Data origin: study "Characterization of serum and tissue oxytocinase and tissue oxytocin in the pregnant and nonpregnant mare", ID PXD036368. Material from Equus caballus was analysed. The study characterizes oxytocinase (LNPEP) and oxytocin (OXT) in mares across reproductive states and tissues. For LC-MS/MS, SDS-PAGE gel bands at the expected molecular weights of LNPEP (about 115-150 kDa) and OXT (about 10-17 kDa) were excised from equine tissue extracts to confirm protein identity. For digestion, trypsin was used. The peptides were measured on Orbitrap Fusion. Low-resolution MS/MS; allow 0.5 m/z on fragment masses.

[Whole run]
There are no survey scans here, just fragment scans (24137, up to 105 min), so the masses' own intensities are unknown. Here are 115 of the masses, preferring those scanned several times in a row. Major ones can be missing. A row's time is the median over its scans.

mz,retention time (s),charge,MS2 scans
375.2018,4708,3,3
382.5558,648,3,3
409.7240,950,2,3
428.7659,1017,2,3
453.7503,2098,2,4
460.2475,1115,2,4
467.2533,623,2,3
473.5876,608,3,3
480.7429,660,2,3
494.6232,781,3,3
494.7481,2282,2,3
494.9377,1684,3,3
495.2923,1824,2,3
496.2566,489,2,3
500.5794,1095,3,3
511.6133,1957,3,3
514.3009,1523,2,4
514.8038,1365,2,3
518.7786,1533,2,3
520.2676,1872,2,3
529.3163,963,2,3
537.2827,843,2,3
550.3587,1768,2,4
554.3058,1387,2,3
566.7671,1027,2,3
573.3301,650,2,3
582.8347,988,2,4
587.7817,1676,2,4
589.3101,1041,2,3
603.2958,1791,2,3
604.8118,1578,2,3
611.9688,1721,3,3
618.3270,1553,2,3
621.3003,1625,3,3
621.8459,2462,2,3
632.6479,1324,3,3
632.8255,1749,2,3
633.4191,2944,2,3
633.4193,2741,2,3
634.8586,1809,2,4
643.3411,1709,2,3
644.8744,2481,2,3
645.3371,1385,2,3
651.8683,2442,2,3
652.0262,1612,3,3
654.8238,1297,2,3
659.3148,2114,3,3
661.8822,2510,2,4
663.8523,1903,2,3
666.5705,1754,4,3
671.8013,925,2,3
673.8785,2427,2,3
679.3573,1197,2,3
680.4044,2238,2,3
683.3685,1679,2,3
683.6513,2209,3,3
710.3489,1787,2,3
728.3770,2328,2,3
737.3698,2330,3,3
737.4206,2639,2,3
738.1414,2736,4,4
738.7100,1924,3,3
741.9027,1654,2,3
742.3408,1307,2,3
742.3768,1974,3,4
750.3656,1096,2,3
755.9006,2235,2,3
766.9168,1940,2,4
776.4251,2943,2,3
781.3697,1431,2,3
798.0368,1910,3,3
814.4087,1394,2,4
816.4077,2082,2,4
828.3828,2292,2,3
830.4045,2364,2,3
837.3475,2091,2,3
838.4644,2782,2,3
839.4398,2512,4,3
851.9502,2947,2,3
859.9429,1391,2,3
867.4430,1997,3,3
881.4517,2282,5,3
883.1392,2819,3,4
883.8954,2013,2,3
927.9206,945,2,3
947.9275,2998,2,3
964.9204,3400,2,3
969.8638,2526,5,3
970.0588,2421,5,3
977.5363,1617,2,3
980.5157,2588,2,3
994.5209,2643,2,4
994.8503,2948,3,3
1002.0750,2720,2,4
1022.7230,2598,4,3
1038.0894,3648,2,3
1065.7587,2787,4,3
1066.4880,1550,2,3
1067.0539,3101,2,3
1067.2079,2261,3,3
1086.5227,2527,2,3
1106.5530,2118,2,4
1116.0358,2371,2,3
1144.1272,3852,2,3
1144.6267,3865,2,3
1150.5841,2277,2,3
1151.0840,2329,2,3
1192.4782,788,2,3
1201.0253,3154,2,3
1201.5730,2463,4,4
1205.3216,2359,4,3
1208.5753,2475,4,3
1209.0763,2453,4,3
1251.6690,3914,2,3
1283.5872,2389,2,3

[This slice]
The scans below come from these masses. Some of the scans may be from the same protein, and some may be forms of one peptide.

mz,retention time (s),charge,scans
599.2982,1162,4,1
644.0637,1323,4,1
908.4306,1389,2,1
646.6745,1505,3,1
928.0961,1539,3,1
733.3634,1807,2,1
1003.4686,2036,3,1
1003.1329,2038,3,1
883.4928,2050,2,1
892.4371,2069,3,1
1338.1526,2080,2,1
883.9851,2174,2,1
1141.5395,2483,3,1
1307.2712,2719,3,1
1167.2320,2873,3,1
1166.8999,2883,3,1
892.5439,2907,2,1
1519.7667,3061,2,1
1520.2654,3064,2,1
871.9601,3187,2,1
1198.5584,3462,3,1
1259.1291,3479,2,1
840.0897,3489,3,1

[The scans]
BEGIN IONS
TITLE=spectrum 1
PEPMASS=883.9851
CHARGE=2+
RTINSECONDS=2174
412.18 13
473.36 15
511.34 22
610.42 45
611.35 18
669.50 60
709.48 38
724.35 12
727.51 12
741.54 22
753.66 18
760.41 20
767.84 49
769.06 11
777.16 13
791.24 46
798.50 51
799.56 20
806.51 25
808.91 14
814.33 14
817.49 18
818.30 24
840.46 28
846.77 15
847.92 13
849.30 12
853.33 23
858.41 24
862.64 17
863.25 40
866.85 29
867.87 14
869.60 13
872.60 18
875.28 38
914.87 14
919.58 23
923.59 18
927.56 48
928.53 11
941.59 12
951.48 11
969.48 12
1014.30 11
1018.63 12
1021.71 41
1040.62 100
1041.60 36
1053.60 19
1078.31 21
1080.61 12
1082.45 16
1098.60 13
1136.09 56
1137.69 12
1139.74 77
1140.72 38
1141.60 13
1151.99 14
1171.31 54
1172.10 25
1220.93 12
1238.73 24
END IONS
Peptide: VSVN(+0.98)GAVVLEEPVGQLR
Estimated probability: 95%
Close rivals: none
Assigned peaks: y4 (473.36); b6-H2O (511.34); b7-H2O (610.42); y6 (669.50); b8-H2O (709.48); b8 (727.51); y14(2+) (741.54); y15(2+) (791.24); y7 (798.50); y7 13C (799.56); b9 (840.46); p-H2O(2+) (875.28); y8 (927.56); y8 13C (928.53); a10 (941.59); b10-H2O (951.48); b10 (969.48); y9 (1040.62); y9 13C (1041.60); b11-H2O (1080.61); b11 (1098.60); y10 (1139.74); y10 13C (1140.72); y11 (1238.73)

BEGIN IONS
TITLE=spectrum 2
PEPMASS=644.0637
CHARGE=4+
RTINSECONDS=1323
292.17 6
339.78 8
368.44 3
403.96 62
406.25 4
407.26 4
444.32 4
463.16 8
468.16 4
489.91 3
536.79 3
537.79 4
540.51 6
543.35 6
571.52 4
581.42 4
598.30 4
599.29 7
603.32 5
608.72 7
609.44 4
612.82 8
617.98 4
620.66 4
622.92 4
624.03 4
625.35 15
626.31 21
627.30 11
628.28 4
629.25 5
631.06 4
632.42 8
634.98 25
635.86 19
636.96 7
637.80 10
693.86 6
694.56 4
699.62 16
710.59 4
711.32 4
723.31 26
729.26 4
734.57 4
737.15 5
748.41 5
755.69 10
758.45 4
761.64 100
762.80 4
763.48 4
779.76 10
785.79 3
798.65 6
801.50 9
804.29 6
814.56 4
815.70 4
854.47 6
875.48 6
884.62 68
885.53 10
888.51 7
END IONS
Peptide: YQDAGLHC(+57.02)LELGHTGDAGPHAVVR
Estimated probability: 99%
Close rivals: none
Assigned peaks: b2 (292.17); y8(2+) (403.96); y4 (444.32); y5 (581.42); y13(2+) (637.80); y20(3+) (699.62); y21(3+) (723.31); y22(3+) (761.64); b16(2+) (884.62)

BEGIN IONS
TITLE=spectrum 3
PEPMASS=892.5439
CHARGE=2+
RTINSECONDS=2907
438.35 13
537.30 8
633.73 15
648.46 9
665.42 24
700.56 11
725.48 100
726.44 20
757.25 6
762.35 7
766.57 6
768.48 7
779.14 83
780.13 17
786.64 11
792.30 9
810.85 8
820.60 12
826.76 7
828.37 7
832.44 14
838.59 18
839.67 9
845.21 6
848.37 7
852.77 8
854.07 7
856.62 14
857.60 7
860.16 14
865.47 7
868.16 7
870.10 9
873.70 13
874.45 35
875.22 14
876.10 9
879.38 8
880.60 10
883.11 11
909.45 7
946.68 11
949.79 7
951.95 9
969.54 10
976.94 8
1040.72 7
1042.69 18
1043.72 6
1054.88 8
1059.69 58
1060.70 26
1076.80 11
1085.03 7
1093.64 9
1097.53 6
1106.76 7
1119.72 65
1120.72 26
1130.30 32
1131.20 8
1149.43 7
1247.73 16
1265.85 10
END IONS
Peptide: NLPVLQPLALPPGLSVR
Estimated probability: 90%
Close rivals: none
Assigned peaks: b5 (537.30); b6-NH3 (648.46); b6 (665.42); y7 (725.48); y7 13C (726.44); b7 (762.35); y15(2+) (779.14); y8 (838.59); y8 13C (839.67); y9 (909.45); b9 (946.68); b10-NH3 (1042.69); b10-NH3 13C (1043.72); b10 (1059.69); b10 13C (1060.70); y11 (1119.72); y11 13C (1120.72); y12 (1247.73)

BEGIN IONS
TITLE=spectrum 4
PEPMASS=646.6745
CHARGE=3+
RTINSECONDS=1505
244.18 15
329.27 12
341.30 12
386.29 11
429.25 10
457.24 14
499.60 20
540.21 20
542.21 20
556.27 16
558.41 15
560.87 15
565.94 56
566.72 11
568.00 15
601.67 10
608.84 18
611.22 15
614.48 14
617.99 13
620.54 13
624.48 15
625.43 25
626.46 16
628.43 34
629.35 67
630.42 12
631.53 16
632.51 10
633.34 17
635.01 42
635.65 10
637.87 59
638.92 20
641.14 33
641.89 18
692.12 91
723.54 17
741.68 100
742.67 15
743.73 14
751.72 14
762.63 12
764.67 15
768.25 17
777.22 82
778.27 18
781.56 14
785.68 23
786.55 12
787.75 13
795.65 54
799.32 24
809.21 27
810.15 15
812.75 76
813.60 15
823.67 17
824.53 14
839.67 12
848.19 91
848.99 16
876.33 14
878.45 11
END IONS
Peptide: GWAAAVTFHPQAGAELRR
Estimated probability: 90%
Close rivals: none
Assigned peaks: b2 (244.18); b4 (386.29); b5 (457.24); y9(2+) (499.60); b6 (556.27); y16(3+) (565.94); y10(2+) (568.00); y12(2+) (692.12); y13(2+) (741.68); y14(2+) (777.22); y15(2+) (812.75); y16(2+) (848.19)

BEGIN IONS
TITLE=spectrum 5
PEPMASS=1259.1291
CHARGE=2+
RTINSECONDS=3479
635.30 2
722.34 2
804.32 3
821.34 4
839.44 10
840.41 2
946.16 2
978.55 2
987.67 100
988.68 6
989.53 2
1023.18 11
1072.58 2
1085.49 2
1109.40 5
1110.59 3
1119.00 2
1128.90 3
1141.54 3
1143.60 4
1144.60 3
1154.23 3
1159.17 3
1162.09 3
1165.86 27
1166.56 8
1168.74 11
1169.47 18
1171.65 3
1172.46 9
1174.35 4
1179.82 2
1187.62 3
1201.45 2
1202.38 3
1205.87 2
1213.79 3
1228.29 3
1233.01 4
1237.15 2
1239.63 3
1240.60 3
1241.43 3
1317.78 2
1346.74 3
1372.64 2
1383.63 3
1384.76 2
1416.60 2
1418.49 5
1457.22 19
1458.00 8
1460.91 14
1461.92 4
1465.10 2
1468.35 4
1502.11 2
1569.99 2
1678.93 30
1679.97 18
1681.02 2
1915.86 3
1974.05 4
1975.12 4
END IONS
Peptide: DGQGDAPPTPPTPVDLELDWVLGK
Estimated probability: 90%
Close rivals: none
Assigned peaks: b9-H2O (821.34); b9 (839.44); b9 13C (840.41); y18(2+) (987.67); y19(2+) (1023.18); y9 (1072.58); y10-H2O (1169.47); y10 (1187.62); y12 (1383.63); y12 13C (1384.76); y15 (1678.93); y15 13C (1679.97); b19 (1915.86); y18 (1974.05); y18 13C (1975.12)

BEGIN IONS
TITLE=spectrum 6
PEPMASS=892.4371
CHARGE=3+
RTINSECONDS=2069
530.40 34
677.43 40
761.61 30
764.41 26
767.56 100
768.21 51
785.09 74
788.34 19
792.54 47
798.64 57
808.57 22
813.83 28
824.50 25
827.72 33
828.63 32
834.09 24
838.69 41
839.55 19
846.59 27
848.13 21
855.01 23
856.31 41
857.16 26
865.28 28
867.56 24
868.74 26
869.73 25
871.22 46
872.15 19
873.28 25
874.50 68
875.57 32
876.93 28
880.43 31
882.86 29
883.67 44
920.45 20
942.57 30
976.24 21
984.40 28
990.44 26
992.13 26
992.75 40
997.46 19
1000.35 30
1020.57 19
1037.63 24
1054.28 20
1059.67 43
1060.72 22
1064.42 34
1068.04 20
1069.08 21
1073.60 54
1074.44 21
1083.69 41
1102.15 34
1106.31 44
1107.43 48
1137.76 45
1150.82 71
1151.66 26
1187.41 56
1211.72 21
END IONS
Peptide: IGVGGGAASSVQVQGDNASDLDFGAVQR
Estimated probability: 90%
Close rivals: none
Assigned peaks: y5 (530.40); y6 (677.43); b18(2+) (785.09); y7 (792.54); y16(2+) (846.59); b21(2+) (942.57); b12 (984.40); b22(2+) (1000.35); y9 (1020.57); b23(2+) (1073.60); b13 (1083.69); b24(2+) (1102.15); y10 (1107.43); b25(2+) (1137.76); b26(2+) (1187.41); b14 (1211.72)

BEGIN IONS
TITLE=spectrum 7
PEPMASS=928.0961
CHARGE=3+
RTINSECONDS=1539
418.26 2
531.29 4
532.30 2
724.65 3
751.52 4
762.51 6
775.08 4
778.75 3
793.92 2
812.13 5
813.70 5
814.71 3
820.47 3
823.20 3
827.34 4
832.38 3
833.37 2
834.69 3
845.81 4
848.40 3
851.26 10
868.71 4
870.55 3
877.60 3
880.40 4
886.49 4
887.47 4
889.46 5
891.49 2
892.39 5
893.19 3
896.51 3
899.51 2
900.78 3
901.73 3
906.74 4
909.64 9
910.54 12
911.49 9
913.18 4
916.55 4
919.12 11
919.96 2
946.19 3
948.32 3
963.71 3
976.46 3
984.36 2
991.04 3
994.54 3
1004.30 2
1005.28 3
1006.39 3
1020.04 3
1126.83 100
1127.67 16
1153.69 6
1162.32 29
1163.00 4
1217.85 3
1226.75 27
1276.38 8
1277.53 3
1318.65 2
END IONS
Peptide: AC(+57.02)VEAPM(+15.99)GNPIC(+57.02)SLHDQGAGGNGNVLK
Estimated probability: 99%
Close rivals: none
Assigned peaks: b5 (531.29); b15(2+) (827.34); b8 (832.38); y25(3+) (851.26); y17(2+) (870.55); y10 (886.49); y18(2+) (919.12); y22(2+) (1126.83); y23(2+) (1162.32); y24(2+) (1226.75); b26(2+) (1318.65)

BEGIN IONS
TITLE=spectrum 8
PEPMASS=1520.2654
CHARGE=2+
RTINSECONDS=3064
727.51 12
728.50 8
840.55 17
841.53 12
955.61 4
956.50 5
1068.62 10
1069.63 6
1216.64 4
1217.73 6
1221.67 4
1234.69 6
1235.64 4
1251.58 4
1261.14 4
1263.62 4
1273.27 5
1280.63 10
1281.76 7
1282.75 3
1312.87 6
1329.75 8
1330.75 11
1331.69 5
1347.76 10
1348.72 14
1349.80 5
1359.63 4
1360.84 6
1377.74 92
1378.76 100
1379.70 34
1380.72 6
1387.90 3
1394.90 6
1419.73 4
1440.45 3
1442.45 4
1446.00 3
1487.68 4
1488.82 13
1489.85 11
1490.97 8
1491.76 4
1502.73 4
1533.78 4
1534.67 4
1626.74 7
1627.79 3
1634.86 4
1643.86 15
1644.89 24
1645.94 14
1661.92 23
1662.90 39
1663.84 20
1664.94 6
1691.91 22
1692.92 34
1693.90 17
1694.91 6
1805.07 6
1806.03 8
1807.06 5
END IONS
Peptide: LGGTALAQC(+57.02)FSQIGEQPPDLDLPENLVR with an M+1 precursor
Estimated probability: 90%
Close rivals: none
Assigned peaks: y6 (727.51); y7 (840.55); y8 (955.61); y9 (1068.62); y9 13C (1069.63); b12-H2O (1216.64); b12-NH3 (1217.73); b12 (1234.69); b12 13C (1235.64); y11 (1280.63); y11 13C (1281.76); b13-H2O (1329.75); b13-NH3 (1330.75); b13-NH3 13C (1331.69); b13 (1347.76); y12-NH3 (1360.84); y12 (1377.74); y13-NH3 (1488.82); y13-NH3 13C (1489.85); b15 (1533.78); b15 13C (1534.67); y14 (1634.86); b16-H2O (1643.86); b16-NH3 (1644.89); b16-NH3 13C (1645.94); b16 (1661.92); y15 (1691.91); y16 (1805.07); y16 13C (1806.03)

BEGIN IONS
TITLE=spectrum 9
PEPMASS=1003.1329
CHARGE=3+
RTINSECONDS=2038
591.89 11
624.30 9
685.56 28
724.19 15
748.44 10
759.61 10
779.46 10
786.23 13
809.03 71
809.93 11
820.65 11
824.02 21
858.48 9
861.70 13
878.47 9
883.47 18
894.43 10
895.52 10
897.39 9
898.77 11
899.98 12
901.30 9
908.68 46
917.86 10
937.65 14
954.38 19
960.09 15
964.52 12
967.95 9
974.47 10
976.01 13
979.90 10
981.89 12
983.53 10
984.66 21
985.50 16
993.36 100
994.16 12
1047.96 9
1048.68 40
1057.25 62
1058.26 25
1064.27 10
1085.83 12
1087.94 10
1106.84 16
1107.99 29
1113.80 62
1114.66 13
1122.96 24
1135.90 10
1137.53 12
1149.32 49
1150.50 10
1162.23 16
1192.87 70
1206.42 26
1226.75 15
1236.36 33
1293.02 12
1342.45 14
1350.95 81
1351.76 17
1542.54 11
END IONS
Peptide: FC(+57.02)DNSSAIQGEEVQFLRPEDPTQPSR
Estimated probability: 99%
Close rivals: none
Assigned peaks: y10(2+) (591.89); b5 (624.30); y6 (685.56); y13(2+) (786.23); y15(2+) (899.98); y25(3+) (954.38); y16(2+) (964.52); y17(2+) (993.36); y18(2+) (1057.25); y19(2+) (1113.80); y20(2+) (1149.32); b20(2+) (1162.23); y21(2+) (1192.87); y22(2+) (1236.36); y23(2+) (1293.02); y24(2+) (1350.95)

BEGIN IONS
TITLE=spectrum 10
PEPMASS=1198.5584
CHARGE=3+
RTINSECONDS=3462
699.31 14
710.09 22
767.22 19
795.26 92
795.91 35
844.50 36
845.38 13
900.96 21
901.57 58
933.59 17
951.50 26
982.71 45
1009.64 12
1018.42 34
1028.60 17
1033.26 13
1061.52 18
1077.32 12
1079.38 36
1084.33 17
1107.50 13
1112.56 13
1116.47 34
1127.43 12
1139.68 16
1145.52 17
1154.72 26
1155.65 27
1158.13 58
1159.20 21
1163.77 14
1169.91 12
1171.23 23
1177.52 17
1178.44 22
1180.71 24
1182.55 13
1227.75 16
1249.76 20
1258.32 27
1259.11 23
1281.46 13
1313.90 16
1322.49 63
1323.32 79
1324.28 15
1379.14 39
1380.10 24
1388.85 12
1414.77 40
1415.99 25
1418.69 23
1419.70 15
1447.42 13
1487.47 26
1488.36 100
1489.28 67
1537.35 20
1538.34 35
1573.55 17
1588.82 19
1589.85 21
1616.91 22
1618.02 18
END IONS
Peptide: FQSSAVM(+15.99)ALQEAC(+47.98)EAYLVGLFEDTNLC(+57.02)AIHAK
Estimated probability: 40%
Close rivals: other, probability 60%
Assigned peaks: y6 (699.31); y12(2+) (710.09); b7 (767.22); y15(2+) (844.50); y16(2+) (900.96); b9 (951.50); y17(2+) (982.71); y18(2+) (1018.42); b10-H2O (1061.52); b10 (1079.38); y20(2+) (1158.13); y22(2+) (1258.32); y23(2+) (1322.49); y24(2+) (1379.14); y12 (1418.69); y12 13C (1419.70); y27(2+) (1537.35); y14 (1588.82); y14 13C (1589.85)

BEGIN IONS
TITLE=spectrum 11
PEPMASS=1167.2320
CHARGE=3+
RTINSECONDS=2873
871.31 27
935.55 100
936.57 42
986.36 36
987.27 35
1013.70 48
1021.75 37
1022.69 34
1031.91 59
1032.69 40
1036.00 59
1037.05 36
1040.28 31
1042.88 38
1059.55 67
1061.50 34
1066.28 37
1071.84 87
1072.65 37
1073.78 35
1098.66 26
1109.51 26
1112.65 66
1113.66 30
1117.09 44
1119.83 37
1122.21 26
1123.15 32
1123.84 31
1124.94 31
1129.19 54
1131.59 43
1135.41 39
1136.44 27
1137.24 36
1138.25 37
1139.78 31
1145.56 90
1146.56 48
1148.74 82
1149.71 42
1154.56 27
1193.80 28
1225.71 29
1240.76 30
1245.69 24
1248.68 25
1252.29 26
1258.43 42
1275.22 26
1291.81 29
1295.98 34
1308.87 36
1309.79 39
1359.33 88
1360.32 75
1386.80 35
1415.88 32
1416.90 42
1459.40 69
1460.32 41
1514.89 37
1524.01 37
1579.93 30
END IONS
Peptide: LPELQSITTELC(+57.02)YNVNWTAESLPSAEEM(+15.99)KK with an M+2 precursor
Estimated probability: 65%
Close rivals: LPELQSITTELC(+57.02)YNVNWTAESLP(+15.99)SAEEMKK with an M+2 precursor, probability 10%; LPELQSITTELC(+57.02)YN(+0.98)VNWTAESLPSAEEM(+15.99)KK with an M+1 precursor, probability 5%; other, probability 20%
Assigned peaks for the first candidate: y8 (935.55); y8 13C (936.57); b17(2+) (1031.91); b10 (1112.65); b10 13C (1113.66); y10 (1135.41); y10 13C (1136.44); y19(2+) (1137.24); y20(2+) (1193.80); b11 or b21(2+) (1225.71); y21(2+) (1258.43); y22(2+) (1308.87); y23(2+) (1359.33); y24(2+) (1415.88); y25(2+) (1459.40); y27(2+) (1579.93)

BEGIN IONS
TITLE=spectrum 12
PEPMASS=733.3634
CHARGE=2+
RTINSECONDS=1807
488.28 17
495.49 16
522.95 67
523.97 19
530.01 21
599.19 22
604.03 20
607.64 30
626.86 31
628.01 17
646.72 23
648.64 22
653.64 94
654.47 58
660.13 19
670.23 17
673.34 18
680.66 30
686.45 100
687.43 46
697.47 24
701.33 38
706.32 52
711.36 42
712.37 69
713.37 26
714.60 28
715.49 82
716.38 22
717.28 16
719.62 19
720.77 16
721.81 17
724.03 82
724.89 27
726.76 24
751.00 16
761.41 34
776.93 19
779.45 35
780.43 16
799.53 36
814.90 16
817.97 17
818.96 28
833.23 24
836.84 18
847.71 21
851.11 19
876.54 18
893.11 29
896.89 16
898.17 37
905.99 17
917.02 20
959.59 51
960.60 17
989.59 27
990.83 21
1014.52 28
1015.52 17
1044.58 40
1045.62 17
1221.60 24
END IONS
Peptide: TGPSYC(+57.02)LPPTFPK with an M+1 precursor
Estimated probability: 99%
Close rivals: none
Assigned peaks: b5-H2O (488.28); y6 (686.45); y6 13C (687.43); p-H2O(2+) (724.03); b7-H2O (761.41); b7 (779.45); b7 13C (780.43); y7 (799.53); b8 (876.54); y8 (959.59); y8 13C (960.60); b11 (1221.60)

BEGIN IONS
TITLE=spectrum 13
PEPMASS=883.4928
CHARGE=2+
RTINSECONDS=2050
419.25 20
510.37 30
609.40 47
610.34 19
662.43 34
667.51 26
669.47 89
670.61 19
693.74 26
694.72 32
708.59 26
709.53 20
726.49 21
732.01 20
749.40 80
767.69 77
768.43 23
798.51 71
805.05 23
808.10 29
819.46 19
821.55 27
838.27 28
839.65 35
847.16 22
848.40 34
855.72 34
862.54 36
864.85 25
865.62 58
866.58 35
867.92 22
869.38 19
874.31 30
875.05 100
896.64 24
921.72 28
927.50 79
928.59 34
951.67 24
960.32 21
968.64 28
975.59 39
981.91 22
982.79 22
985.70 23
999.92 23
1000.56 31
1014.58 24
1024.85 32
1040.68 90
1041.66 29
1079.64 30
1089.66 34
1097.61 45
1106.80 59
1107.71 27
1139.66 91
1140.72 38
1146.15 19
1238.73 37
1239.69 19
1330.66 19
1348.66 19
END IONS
Compared with scan 1, the neutral mass is about 0.98 Da lighter. The peaks in common include scan 1's y6, y7, y8, y9, y10 and y11.
Peptide: VSVNGAVVLEEPVGQLR
Estimated probability: 90%
Close rivals: none
Assigned peaks: b6-H2O (510.37); b7-H2O (609.40); y6 (669.47); y6 13C (670.61); b8 (726.49); y7 (798.51); b9-H2O (821.55); b9 (839.65); p-H2O(2+) (874.31); y8 (927.50); y8 13C (928.59); b10 (968.64); y9 (1040.68); y9 13C (1041.66); b11-H2O (1079.64); b11 (1097.61); y10 (1139.66); y10 13C (1140.72); y11 (1238.73); y11 13C (1239.69)

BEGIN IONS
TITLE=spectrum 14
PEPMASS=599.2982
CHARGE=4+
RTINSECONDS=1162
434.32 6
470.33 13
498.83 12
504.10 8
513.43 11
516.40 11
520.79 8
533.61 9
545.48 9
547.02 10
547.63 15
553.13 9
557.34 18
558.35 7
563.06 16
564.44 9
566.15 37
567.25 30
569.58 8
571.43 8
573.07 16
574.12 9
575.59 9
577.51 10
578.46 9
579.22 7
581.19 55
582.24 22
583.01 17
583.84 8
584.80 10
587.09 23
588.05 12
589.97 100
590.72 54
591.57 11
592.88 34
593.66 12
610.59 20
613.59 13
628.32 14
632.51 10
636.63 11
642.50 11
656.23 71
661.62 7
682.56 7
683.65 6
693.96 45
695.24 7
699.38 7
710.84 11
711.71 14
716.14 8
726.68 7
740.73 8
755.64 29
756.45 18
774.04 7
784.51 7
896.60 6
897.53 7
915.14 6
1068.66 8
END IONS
Peptide: (+42.01)-SSVLHFYVRPSGHEGAASGHTR
Estimated probability: 99%
Close rivals: none
Assigned peaks: y4 (470.33); y5 (557.34); y5 13C (558.35); b15(3+) or b9(2+) (566.15); b16(3+) (589.97); y6 (628.32); y13(2+) (632.51); y18(3+) (656.23); y19(3+) (693.96); y7 (699.38); b13(2+) (755.64); y8 (756.45); y17(2+) (915.14)

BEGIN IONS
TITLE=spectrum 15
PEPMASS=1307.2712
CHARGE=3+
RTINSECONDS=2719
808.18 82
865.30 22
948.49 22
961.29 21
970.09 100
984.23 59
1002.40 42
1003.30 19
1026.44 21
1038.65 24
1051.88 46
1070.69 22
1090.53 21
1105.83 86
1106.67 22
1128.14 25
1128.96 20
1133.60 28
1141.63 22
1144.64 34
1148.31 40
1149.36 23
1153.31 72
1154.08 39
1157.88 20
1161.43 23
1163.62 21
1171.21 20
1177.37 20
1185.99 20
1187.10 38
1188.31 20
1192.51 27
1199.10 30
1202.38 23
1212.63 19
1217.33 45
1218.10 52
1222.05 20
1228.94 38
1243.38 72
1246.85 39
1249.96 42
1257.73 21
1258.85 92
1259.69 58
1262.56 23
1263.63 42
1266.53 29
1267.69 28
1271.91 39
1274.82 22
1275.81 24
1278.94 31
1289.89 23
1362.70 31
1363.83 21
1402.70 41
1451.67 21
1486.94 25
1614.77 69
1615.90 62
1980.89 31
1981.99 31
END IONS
Peptide: GLAPLHWADDDGNPTEQYPLNPN(+0.98)GSPGGVAGLC(+57.02)SLDGR with an M+1 precursor
Estimated probability: 60%
Close rivals: other, probability 40%
Assigned peaks: y17(2+) (808.18); y9 (948.49); y20(2+) (970.09); y21(2+) (1051.88); b21(2+) (1153.31); y12 (1161.43); a11 (1163.62); y23-H2O(2+) (1171.21); b22-H2O(2+) (1192.51); y13 or b23(2+) (1258.85); b13 (1362.70); b13 13C (1363.83); y15 (1402.70); y17 (1614.77); y17 13C (1615.90); b18 (1980.89); b18 13C (1981.99)

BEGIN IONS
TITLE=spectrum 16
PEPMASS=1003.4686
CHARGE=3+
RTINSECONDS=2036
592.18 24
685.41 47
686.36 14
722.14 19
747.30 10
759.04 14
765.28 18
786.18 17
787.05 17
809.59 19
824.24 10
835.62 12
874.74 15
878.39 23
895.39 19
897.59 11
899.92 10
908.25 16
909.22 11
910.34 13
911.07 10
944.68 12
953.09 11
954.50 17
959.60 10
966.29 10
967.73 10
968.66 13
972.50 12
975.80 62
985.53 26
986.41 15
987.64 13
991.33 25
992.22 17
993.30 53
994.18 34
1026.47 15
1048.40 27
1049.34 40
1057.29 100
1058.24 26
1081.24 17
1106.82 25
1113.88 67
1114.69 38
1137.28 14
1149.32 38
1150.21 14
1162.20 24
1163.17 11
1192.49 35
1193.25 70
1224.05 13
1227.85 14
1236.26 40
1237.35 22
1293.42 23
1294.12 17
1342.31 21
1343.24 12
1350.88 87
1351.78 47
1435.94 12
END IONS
Peptide: FC(+57.02)DNSSAIQGEEVQFLRPEDPTQPSR with an M+1 precursor
Estimated probability: 99%
Close rivals: none
Assigned peaks: y6 (685.41); y6 13C (686.36); b7-NH3 (765.28); y13(2+) (786.18); y14(2+) (835.62); b8-NH3 (878.39); b8 (895.39); y15(2+) (899.92); b17(2+) (991.33); y17(2+) (993.30); y9 (1026.47); y18(2+) (1057.29); y19(2+) (1113.88); y20(2+) (1149.32); b20(2+) (1162.20); y21(2+) or b11-NH3 (1192.49); y22(2+) (1236.26); y23(2+) (1293.42); y24(2+) (1350.88)

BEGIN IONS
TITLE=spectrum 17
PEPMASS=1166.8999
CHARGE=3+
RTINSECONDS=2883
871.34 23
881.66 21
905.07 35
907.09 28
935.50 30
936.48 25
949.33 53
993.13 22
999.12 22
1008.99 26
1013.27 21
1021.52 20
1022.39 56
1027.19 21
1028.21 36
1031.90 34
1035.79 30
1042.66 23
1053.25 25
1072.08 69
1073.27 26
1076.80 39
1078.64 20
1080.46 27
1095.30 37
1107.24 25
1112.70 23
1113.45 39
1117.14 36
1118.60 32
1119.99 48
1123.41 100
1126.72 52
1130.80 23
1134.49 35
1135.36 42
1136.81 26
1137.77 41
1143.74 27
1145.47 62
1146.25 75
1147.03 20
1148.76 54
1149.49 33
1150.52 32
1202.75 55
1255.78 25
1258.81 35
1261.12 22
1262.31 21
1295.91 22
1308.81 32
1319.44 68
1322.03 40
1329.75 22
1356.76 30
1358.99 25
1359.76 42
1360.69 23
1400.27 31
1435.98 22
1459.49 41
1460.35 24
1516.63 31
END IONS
Peptide: LPELQSITTELC(+57.02)YNVNWTAESLPSAEEM(+15.99)KK with an M+1 precursor
Estimated probability: 50%
Close rivals: LPELQSITTELC(+57.02)YNVNWTAESLP(+15.99)SAEEMKK with an M+1 precursor, probability 10%; other, probability 40%
The peaks do not settle the modification site.
Assigned peaks for the first candidate: b15(2+) (881.66); y8 (935.50); b17(2+) (1031.90); b10 (1112.70); y10 (1135.36); y22(2+) (1308.81); y23(2+) (1358.99); y25(2+) (1459.49)

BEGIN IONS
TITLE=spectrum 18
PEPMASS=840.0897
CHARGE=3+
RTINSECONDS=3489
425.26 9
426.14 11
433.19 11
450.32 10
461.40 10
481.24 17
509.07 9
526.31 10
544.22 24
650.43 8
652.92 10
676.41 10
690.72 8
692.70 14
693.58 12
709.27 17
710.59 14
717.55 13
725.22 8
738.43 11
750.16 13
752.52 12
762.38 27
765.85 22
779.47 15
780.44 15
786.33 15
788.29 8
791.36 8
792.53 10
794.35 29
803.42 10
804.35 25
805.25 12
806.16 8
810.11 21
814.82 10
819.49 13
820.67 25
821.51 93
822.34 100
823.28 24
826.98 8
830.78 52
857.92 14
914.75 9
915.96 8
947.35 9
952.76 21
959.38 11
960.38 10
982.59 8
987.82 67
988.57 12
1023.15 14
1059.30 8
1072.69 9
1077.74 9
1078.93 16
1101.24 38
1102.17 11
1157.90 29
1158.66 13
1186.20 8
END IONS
Peptide: DGQGDAPPTPPTPVDLELDWVLGK with an M+1 precursor
Estimated probability: 90%
Close rivals: none
Assigned peaks: b6 (544.22); y12(2+) (692.70); y6 (717.55); b8 (738.43); y14(2+) (791.36); b9-NH3 (822.34); b9-NH3 13C (823.28); y7 or y15-H2O(2+) (830.78); y8 (959.38); y18(2+) (987.82); y19(2+) (1023.15); y9 (1072.69); b21(2+) (1101.24); b22(2+) (1157.90); b23(2+) (1186.20)

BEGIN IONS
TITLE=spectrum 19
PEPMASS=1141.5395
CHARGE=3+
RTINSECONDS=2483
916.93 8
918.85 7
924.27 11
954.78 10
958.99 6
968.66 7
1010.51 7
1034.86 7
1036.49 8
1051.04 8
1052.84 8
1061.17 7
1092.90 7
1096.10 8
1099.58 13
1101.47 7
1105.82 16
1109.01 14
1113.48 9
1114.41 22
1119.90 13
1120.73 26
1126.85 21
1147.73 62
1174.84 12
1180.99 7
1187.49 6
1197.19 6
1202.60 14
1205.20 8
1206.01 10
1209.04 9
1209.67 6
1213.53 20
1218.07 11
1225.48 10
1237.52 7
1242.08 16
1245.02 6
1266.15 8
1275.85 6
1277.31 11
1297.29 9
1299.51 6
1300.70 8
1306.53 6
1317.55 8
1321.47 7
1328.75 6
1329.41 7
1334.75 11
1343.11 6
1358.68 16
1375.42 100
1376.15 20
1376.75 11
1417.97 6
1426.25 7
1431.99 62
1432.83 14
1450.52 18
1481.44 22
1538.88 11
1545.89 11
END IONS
Peptide: GM(+15.99)EGAVLPVWSAHGEGYM(+15.99)AFSSPELQAQIEAK
Estimated probability: 90%
Close rivals: none
Assigned peaks: y19(2+) (1036.49); b21(2+) (1105.82); y11 (1213.53); y23(2+) (1277.31); y12 (1300.70); y25(2+) (1375.42); y26(2+) (1431.99); y27(2+) (1481.44); b29(2+) (1538.88)

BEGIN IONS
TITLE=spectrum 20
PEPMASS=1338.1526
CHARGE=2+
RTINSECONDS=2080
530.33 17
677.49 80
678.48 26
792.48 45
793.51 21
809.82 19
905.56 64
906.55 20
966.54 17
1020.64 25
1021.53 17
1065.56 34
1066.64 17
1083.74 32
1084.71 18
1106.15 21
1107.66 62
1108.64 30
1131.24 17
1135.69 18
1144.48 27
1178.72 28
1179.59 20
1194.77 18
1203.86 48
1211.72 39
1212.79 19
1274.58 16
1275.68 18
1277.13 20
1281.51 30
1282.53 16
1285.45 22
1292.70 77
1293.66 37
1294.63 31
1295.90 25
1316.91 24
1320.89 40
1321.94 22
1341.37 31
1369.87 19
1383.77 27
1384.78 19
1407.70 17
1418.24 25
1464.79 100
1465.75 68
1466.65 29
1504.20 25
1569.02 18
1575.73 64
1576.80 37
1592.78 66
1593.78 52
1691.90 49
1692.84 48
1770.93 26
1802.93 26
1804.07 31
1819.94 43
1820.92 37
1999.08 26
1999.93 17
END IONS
Same neutral mass as scan 6, at another charge and at about the same time. Recurring here: that scan's b13, b14, y5, y6, y7, y9 and y10.
Peptide: IGVGGGAASSVQVQGDNASDLDFGAVQR
Estimated probability: 99%
Close rivals: none
Assigned peaks: y5 (530.33); y6 (677.49); y6 13C (678.48); y7 (792.48); y7 13C (793.51); y8 (905.56); y8 13C (906.55); b12-H2O (966.54); y9 (1020.64); y9 13C (1021.53); b13-H2O (1065.56); b13 (1083.74); b13 13C (1084.71); y10 (1107.66); y10 13C (1108.64); y11 (1178.72); y11 13C (1179.59); b14-NH3 or y25-H2O(2+) (1194.77); y25(2+) (1203.86); b14 (1211.72); b14 13C (1212.79); y12-NH3 (1275.68); y12 (1292.70); y12 13C (1293.66); b16 (1383.77); b16 13C (1384.78); y13 (1407.70); y14 (1464.79); y14 13C (1465.75); y15 (1592.78); y15 13C (1593.78); y16 (1691.90); y16 13C (1692.84); b20 (1770.93); y17-NH3 (1802.93); y17-NH3 13C (1804.07); y17 (1819.94); y17 13C (1820.92); b22 (1999.08); b22 13C (1999.93)

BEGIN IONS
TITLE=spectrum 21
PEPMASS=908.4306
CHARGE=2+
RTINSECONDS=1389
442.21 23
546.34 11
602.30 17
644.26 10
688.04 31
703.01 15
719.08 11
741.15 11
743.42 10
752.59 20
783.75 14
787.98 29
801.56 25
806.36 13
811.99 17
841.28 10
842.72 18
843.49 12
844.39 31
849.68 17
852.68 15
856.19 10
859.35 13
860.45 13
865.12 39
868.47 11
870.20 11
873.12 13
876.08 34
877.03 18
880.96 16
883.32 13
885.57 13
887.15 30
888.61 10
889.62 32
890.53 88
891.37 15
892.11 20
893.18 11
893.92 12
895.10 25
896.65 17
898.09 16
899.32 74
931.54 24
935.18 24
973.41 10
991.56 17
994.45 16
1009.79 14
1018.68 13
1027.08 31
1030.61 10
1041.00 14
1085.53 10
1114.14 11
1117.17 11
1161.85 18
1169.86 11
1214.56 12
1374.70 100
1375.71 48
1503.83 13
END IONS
Peptide: LQAEPSC(+57.02)VAEEEQGLR
Estimated probability: 99%
Close rivals: none
Assigned peaks: b4 (442.21); y5 (602.30); y12(2+) (688.04); y13(2+) (752.59); y14(2+) (787.98); y7 (860.45); b8-NH3 (868.47); b8 (885.57); p-H2O(2+) (899.32); y8 (931.54); y9 (1030.61); b10 (1085.53); b11 (1214.56); y12 (1374.70); y12 13C (1375.71); y13 (1503.83)

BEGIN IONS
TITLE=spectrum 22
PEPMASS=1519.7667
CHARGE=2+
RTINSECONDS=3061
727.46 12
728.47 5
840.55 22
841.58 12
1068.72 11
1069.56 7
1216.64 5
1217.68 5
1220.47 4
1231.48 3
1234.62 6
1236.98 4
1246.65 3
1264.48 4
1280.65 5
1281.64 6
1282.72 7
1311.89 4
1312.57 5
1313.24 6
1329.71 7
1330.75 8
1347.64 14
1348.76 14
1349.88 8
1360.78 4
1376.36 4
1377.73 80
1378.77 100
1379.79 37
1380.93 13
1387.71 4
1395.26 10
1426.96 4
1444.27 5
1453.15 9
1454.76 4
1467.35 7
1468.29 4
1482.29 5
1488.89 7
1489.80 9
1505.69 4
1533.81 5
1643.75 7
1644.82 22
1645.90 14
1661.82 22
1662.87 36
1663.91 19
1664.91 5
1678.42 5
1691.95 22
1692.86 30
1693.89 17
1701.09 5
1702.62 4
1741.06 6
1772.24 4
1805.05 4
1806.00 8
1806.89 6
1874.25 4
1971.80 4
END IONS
Peptide: LGGTALAQC(+57.02)FSQIGEQPPDLDLPENLVR
Estimated probability: 90%
Close rivals: none
Assigned peaks: y6 (727.46); y6 13C (728.47); y7 (840.55); y7 13C (841.58); y9 (1068.72); y9 13C (1069.56); b12-H2O (1216.64); b12 (1234.62); y11 (1280.65); b13-H2O (1329.71); b13-NH3 (1330.75); b13 (1347.64); b13 13C (1348.76); y12-NH3 (1360.78); y12 (1377.73); b14-NH3 (1387.71); y13-NH3 (1488.89); b15 (1533.81); b16-H2O (1643.75); b16-NH3 (1644.82); b16-NH3 13C (1645.90); b16 (1661.82); y15 (1691.95); y16 (1805.05)

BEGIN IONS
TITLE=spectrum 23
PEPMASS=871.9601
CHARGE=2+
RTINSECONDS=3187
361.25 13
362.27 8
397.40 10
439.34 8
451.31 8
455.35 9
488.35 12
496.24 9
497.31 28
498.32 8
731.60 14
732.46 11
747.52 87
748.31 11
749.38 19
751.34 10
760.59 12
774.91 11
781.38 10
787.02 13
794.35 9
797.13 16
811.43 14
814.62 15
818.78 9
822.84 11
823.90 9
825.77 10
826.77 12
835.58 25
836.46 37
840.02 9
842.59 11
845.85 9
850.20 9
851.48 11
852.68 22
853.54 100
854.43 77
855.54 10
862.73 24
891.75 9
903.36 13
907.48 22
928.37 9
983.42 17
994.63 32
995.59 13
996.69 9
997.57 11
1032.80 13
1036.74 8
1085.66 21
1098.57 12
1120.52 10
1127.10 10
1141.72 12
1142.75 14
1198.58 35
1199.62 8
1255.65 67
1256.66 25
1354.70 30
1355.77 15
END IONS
Peptide: GIAFVGGFSFADVLGSAK
Estimated probability: 99%
Close rivals: none
Assigned peaks: a4 (361.25); b5 (488.35); b8 (749.38); y15(2+) (751.34); y16(2+) (787.02); b9 (836.46); y9 (907.48); b10 (983.42); y10 (994.63); y10 13C (995.59); y11 (1141.72); y12 (1198.58); y12 13C (1199.62); y13 (1255.65); y13 13C (1256.66); y14 (1354.70); y14 13C (1355.77)

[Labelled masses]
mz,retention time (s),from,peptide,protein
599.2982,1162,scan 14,(+42.01)-SSVLHFYVRPSGHEGAASGHTR,PFAS
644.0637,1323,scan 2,YQDAGLHC(+57.02)LELGHTGDAGPHAVVR,PFAS
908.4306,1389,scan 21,LQAEPSC(+57.02)VAEEEQGLR,PFAS
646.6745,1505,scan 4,GWAAAVTFHPQAGAELRR,PFAS
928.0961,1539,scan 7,AC(+57.02)VEAPM(+15.99)GNPIC(+57.02)SLHDQGAGGNGNVLK,PFAS
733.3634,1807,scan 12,TGPSYC(+57.02)LPPTFPK with an M+1 precursor,PFAS
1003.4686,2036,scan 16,FC(+57.02)DNSSAIQGEEVQFLRPEDPTQPSR with an M+1 precursor,PFAS
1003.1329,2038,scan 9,FC(+57.02)DNSSAIQGEEVQFLRPEDPTQPSR,PFAS
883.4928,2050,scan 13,VSVNGAVVLEEPVGQLR,PFAS
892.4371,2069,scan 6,IGVGGGAASSVQVQGDNASDLDFGAVQR,PFAS
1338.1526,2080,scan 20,IGVGGGAASSVQVQGDNASDLDFGAVQR,PFAS
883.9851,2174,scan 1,VSVN(+0.98)GAVVLEEPVGQLR,PFAS
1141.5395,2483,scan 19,GM(+15.99)EGAVLPVWSAHGEGYM(+15.99)AFSSPELQAQIEAK,PFAS
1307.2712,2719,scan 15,GLAPLHWADDDGNPTEQYPLNPN(+0.98)GSPGGVAGLC(+57.02)SLDGR with an M+1 precursor (uncertain),"PFAS, if the peptide is right"
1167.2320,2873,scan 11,LPELQSITTELC(+57.02)YNVNWTAESLPSAEEM(+15.99)KK with an M+2 precursor (modification uncertain),PFAS
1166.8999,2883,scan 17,LPELQSITTELC(+57.02)YNVNWTAESLPSAEEM(+15.99)KK with an M+1 precursor (only a guess),"PFAS, if the peptide is right"
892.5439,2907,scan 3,NLPVLQPLALPPGLSVR,PFAS
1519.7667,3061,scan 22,LGGTALAQC(+57.02)FSQIGEQPPDLDLPENLVR,PFAS
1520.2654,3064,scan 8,LGGTALAQC(+57.02)FSQIGEQPPDLDLPENLVR with an M+1 precursor,PFAS
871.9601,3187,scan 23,GIAFVGGFSFADVLGSAK,PFAS
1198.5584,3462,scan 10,FQSSAVM(+15.99)ALQEAC(+47.98)EAYLVGLFEDTNLC(+57.02)AIHAK (only a guess),"a variant or close relative of Core Histone H2A/H2B/H3 domain-containing protein (F6UU57), if the peptide is right"
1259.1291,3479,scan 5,DGQGDAPPTPPTPVDLELDWVLGK,PFAS
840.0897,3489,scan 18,DGQGDAPPTPPTPVDLELDWVLGK with an M+1 precursor,PFAS

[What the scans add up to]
- Scans 1, 2, 3, 4, 5, 6, 7, 8, 9, 11, 12, 13, 14, 16, 18, 19, 20, 21, 22 and 23: 15 peptides of Phosphoribosylformylglycinamidine synthase (PFAS, F7DW21). These scans cover residues 59-80, 87-116, 326-351, 516-543, 558-584, 668-691, 702-718, 919-946, 1024-1064, 1077-1092, 1095-1107, 1166-1201 and 1277-1308 of its 1394 residues. Scans 15 and 17 may belong here too.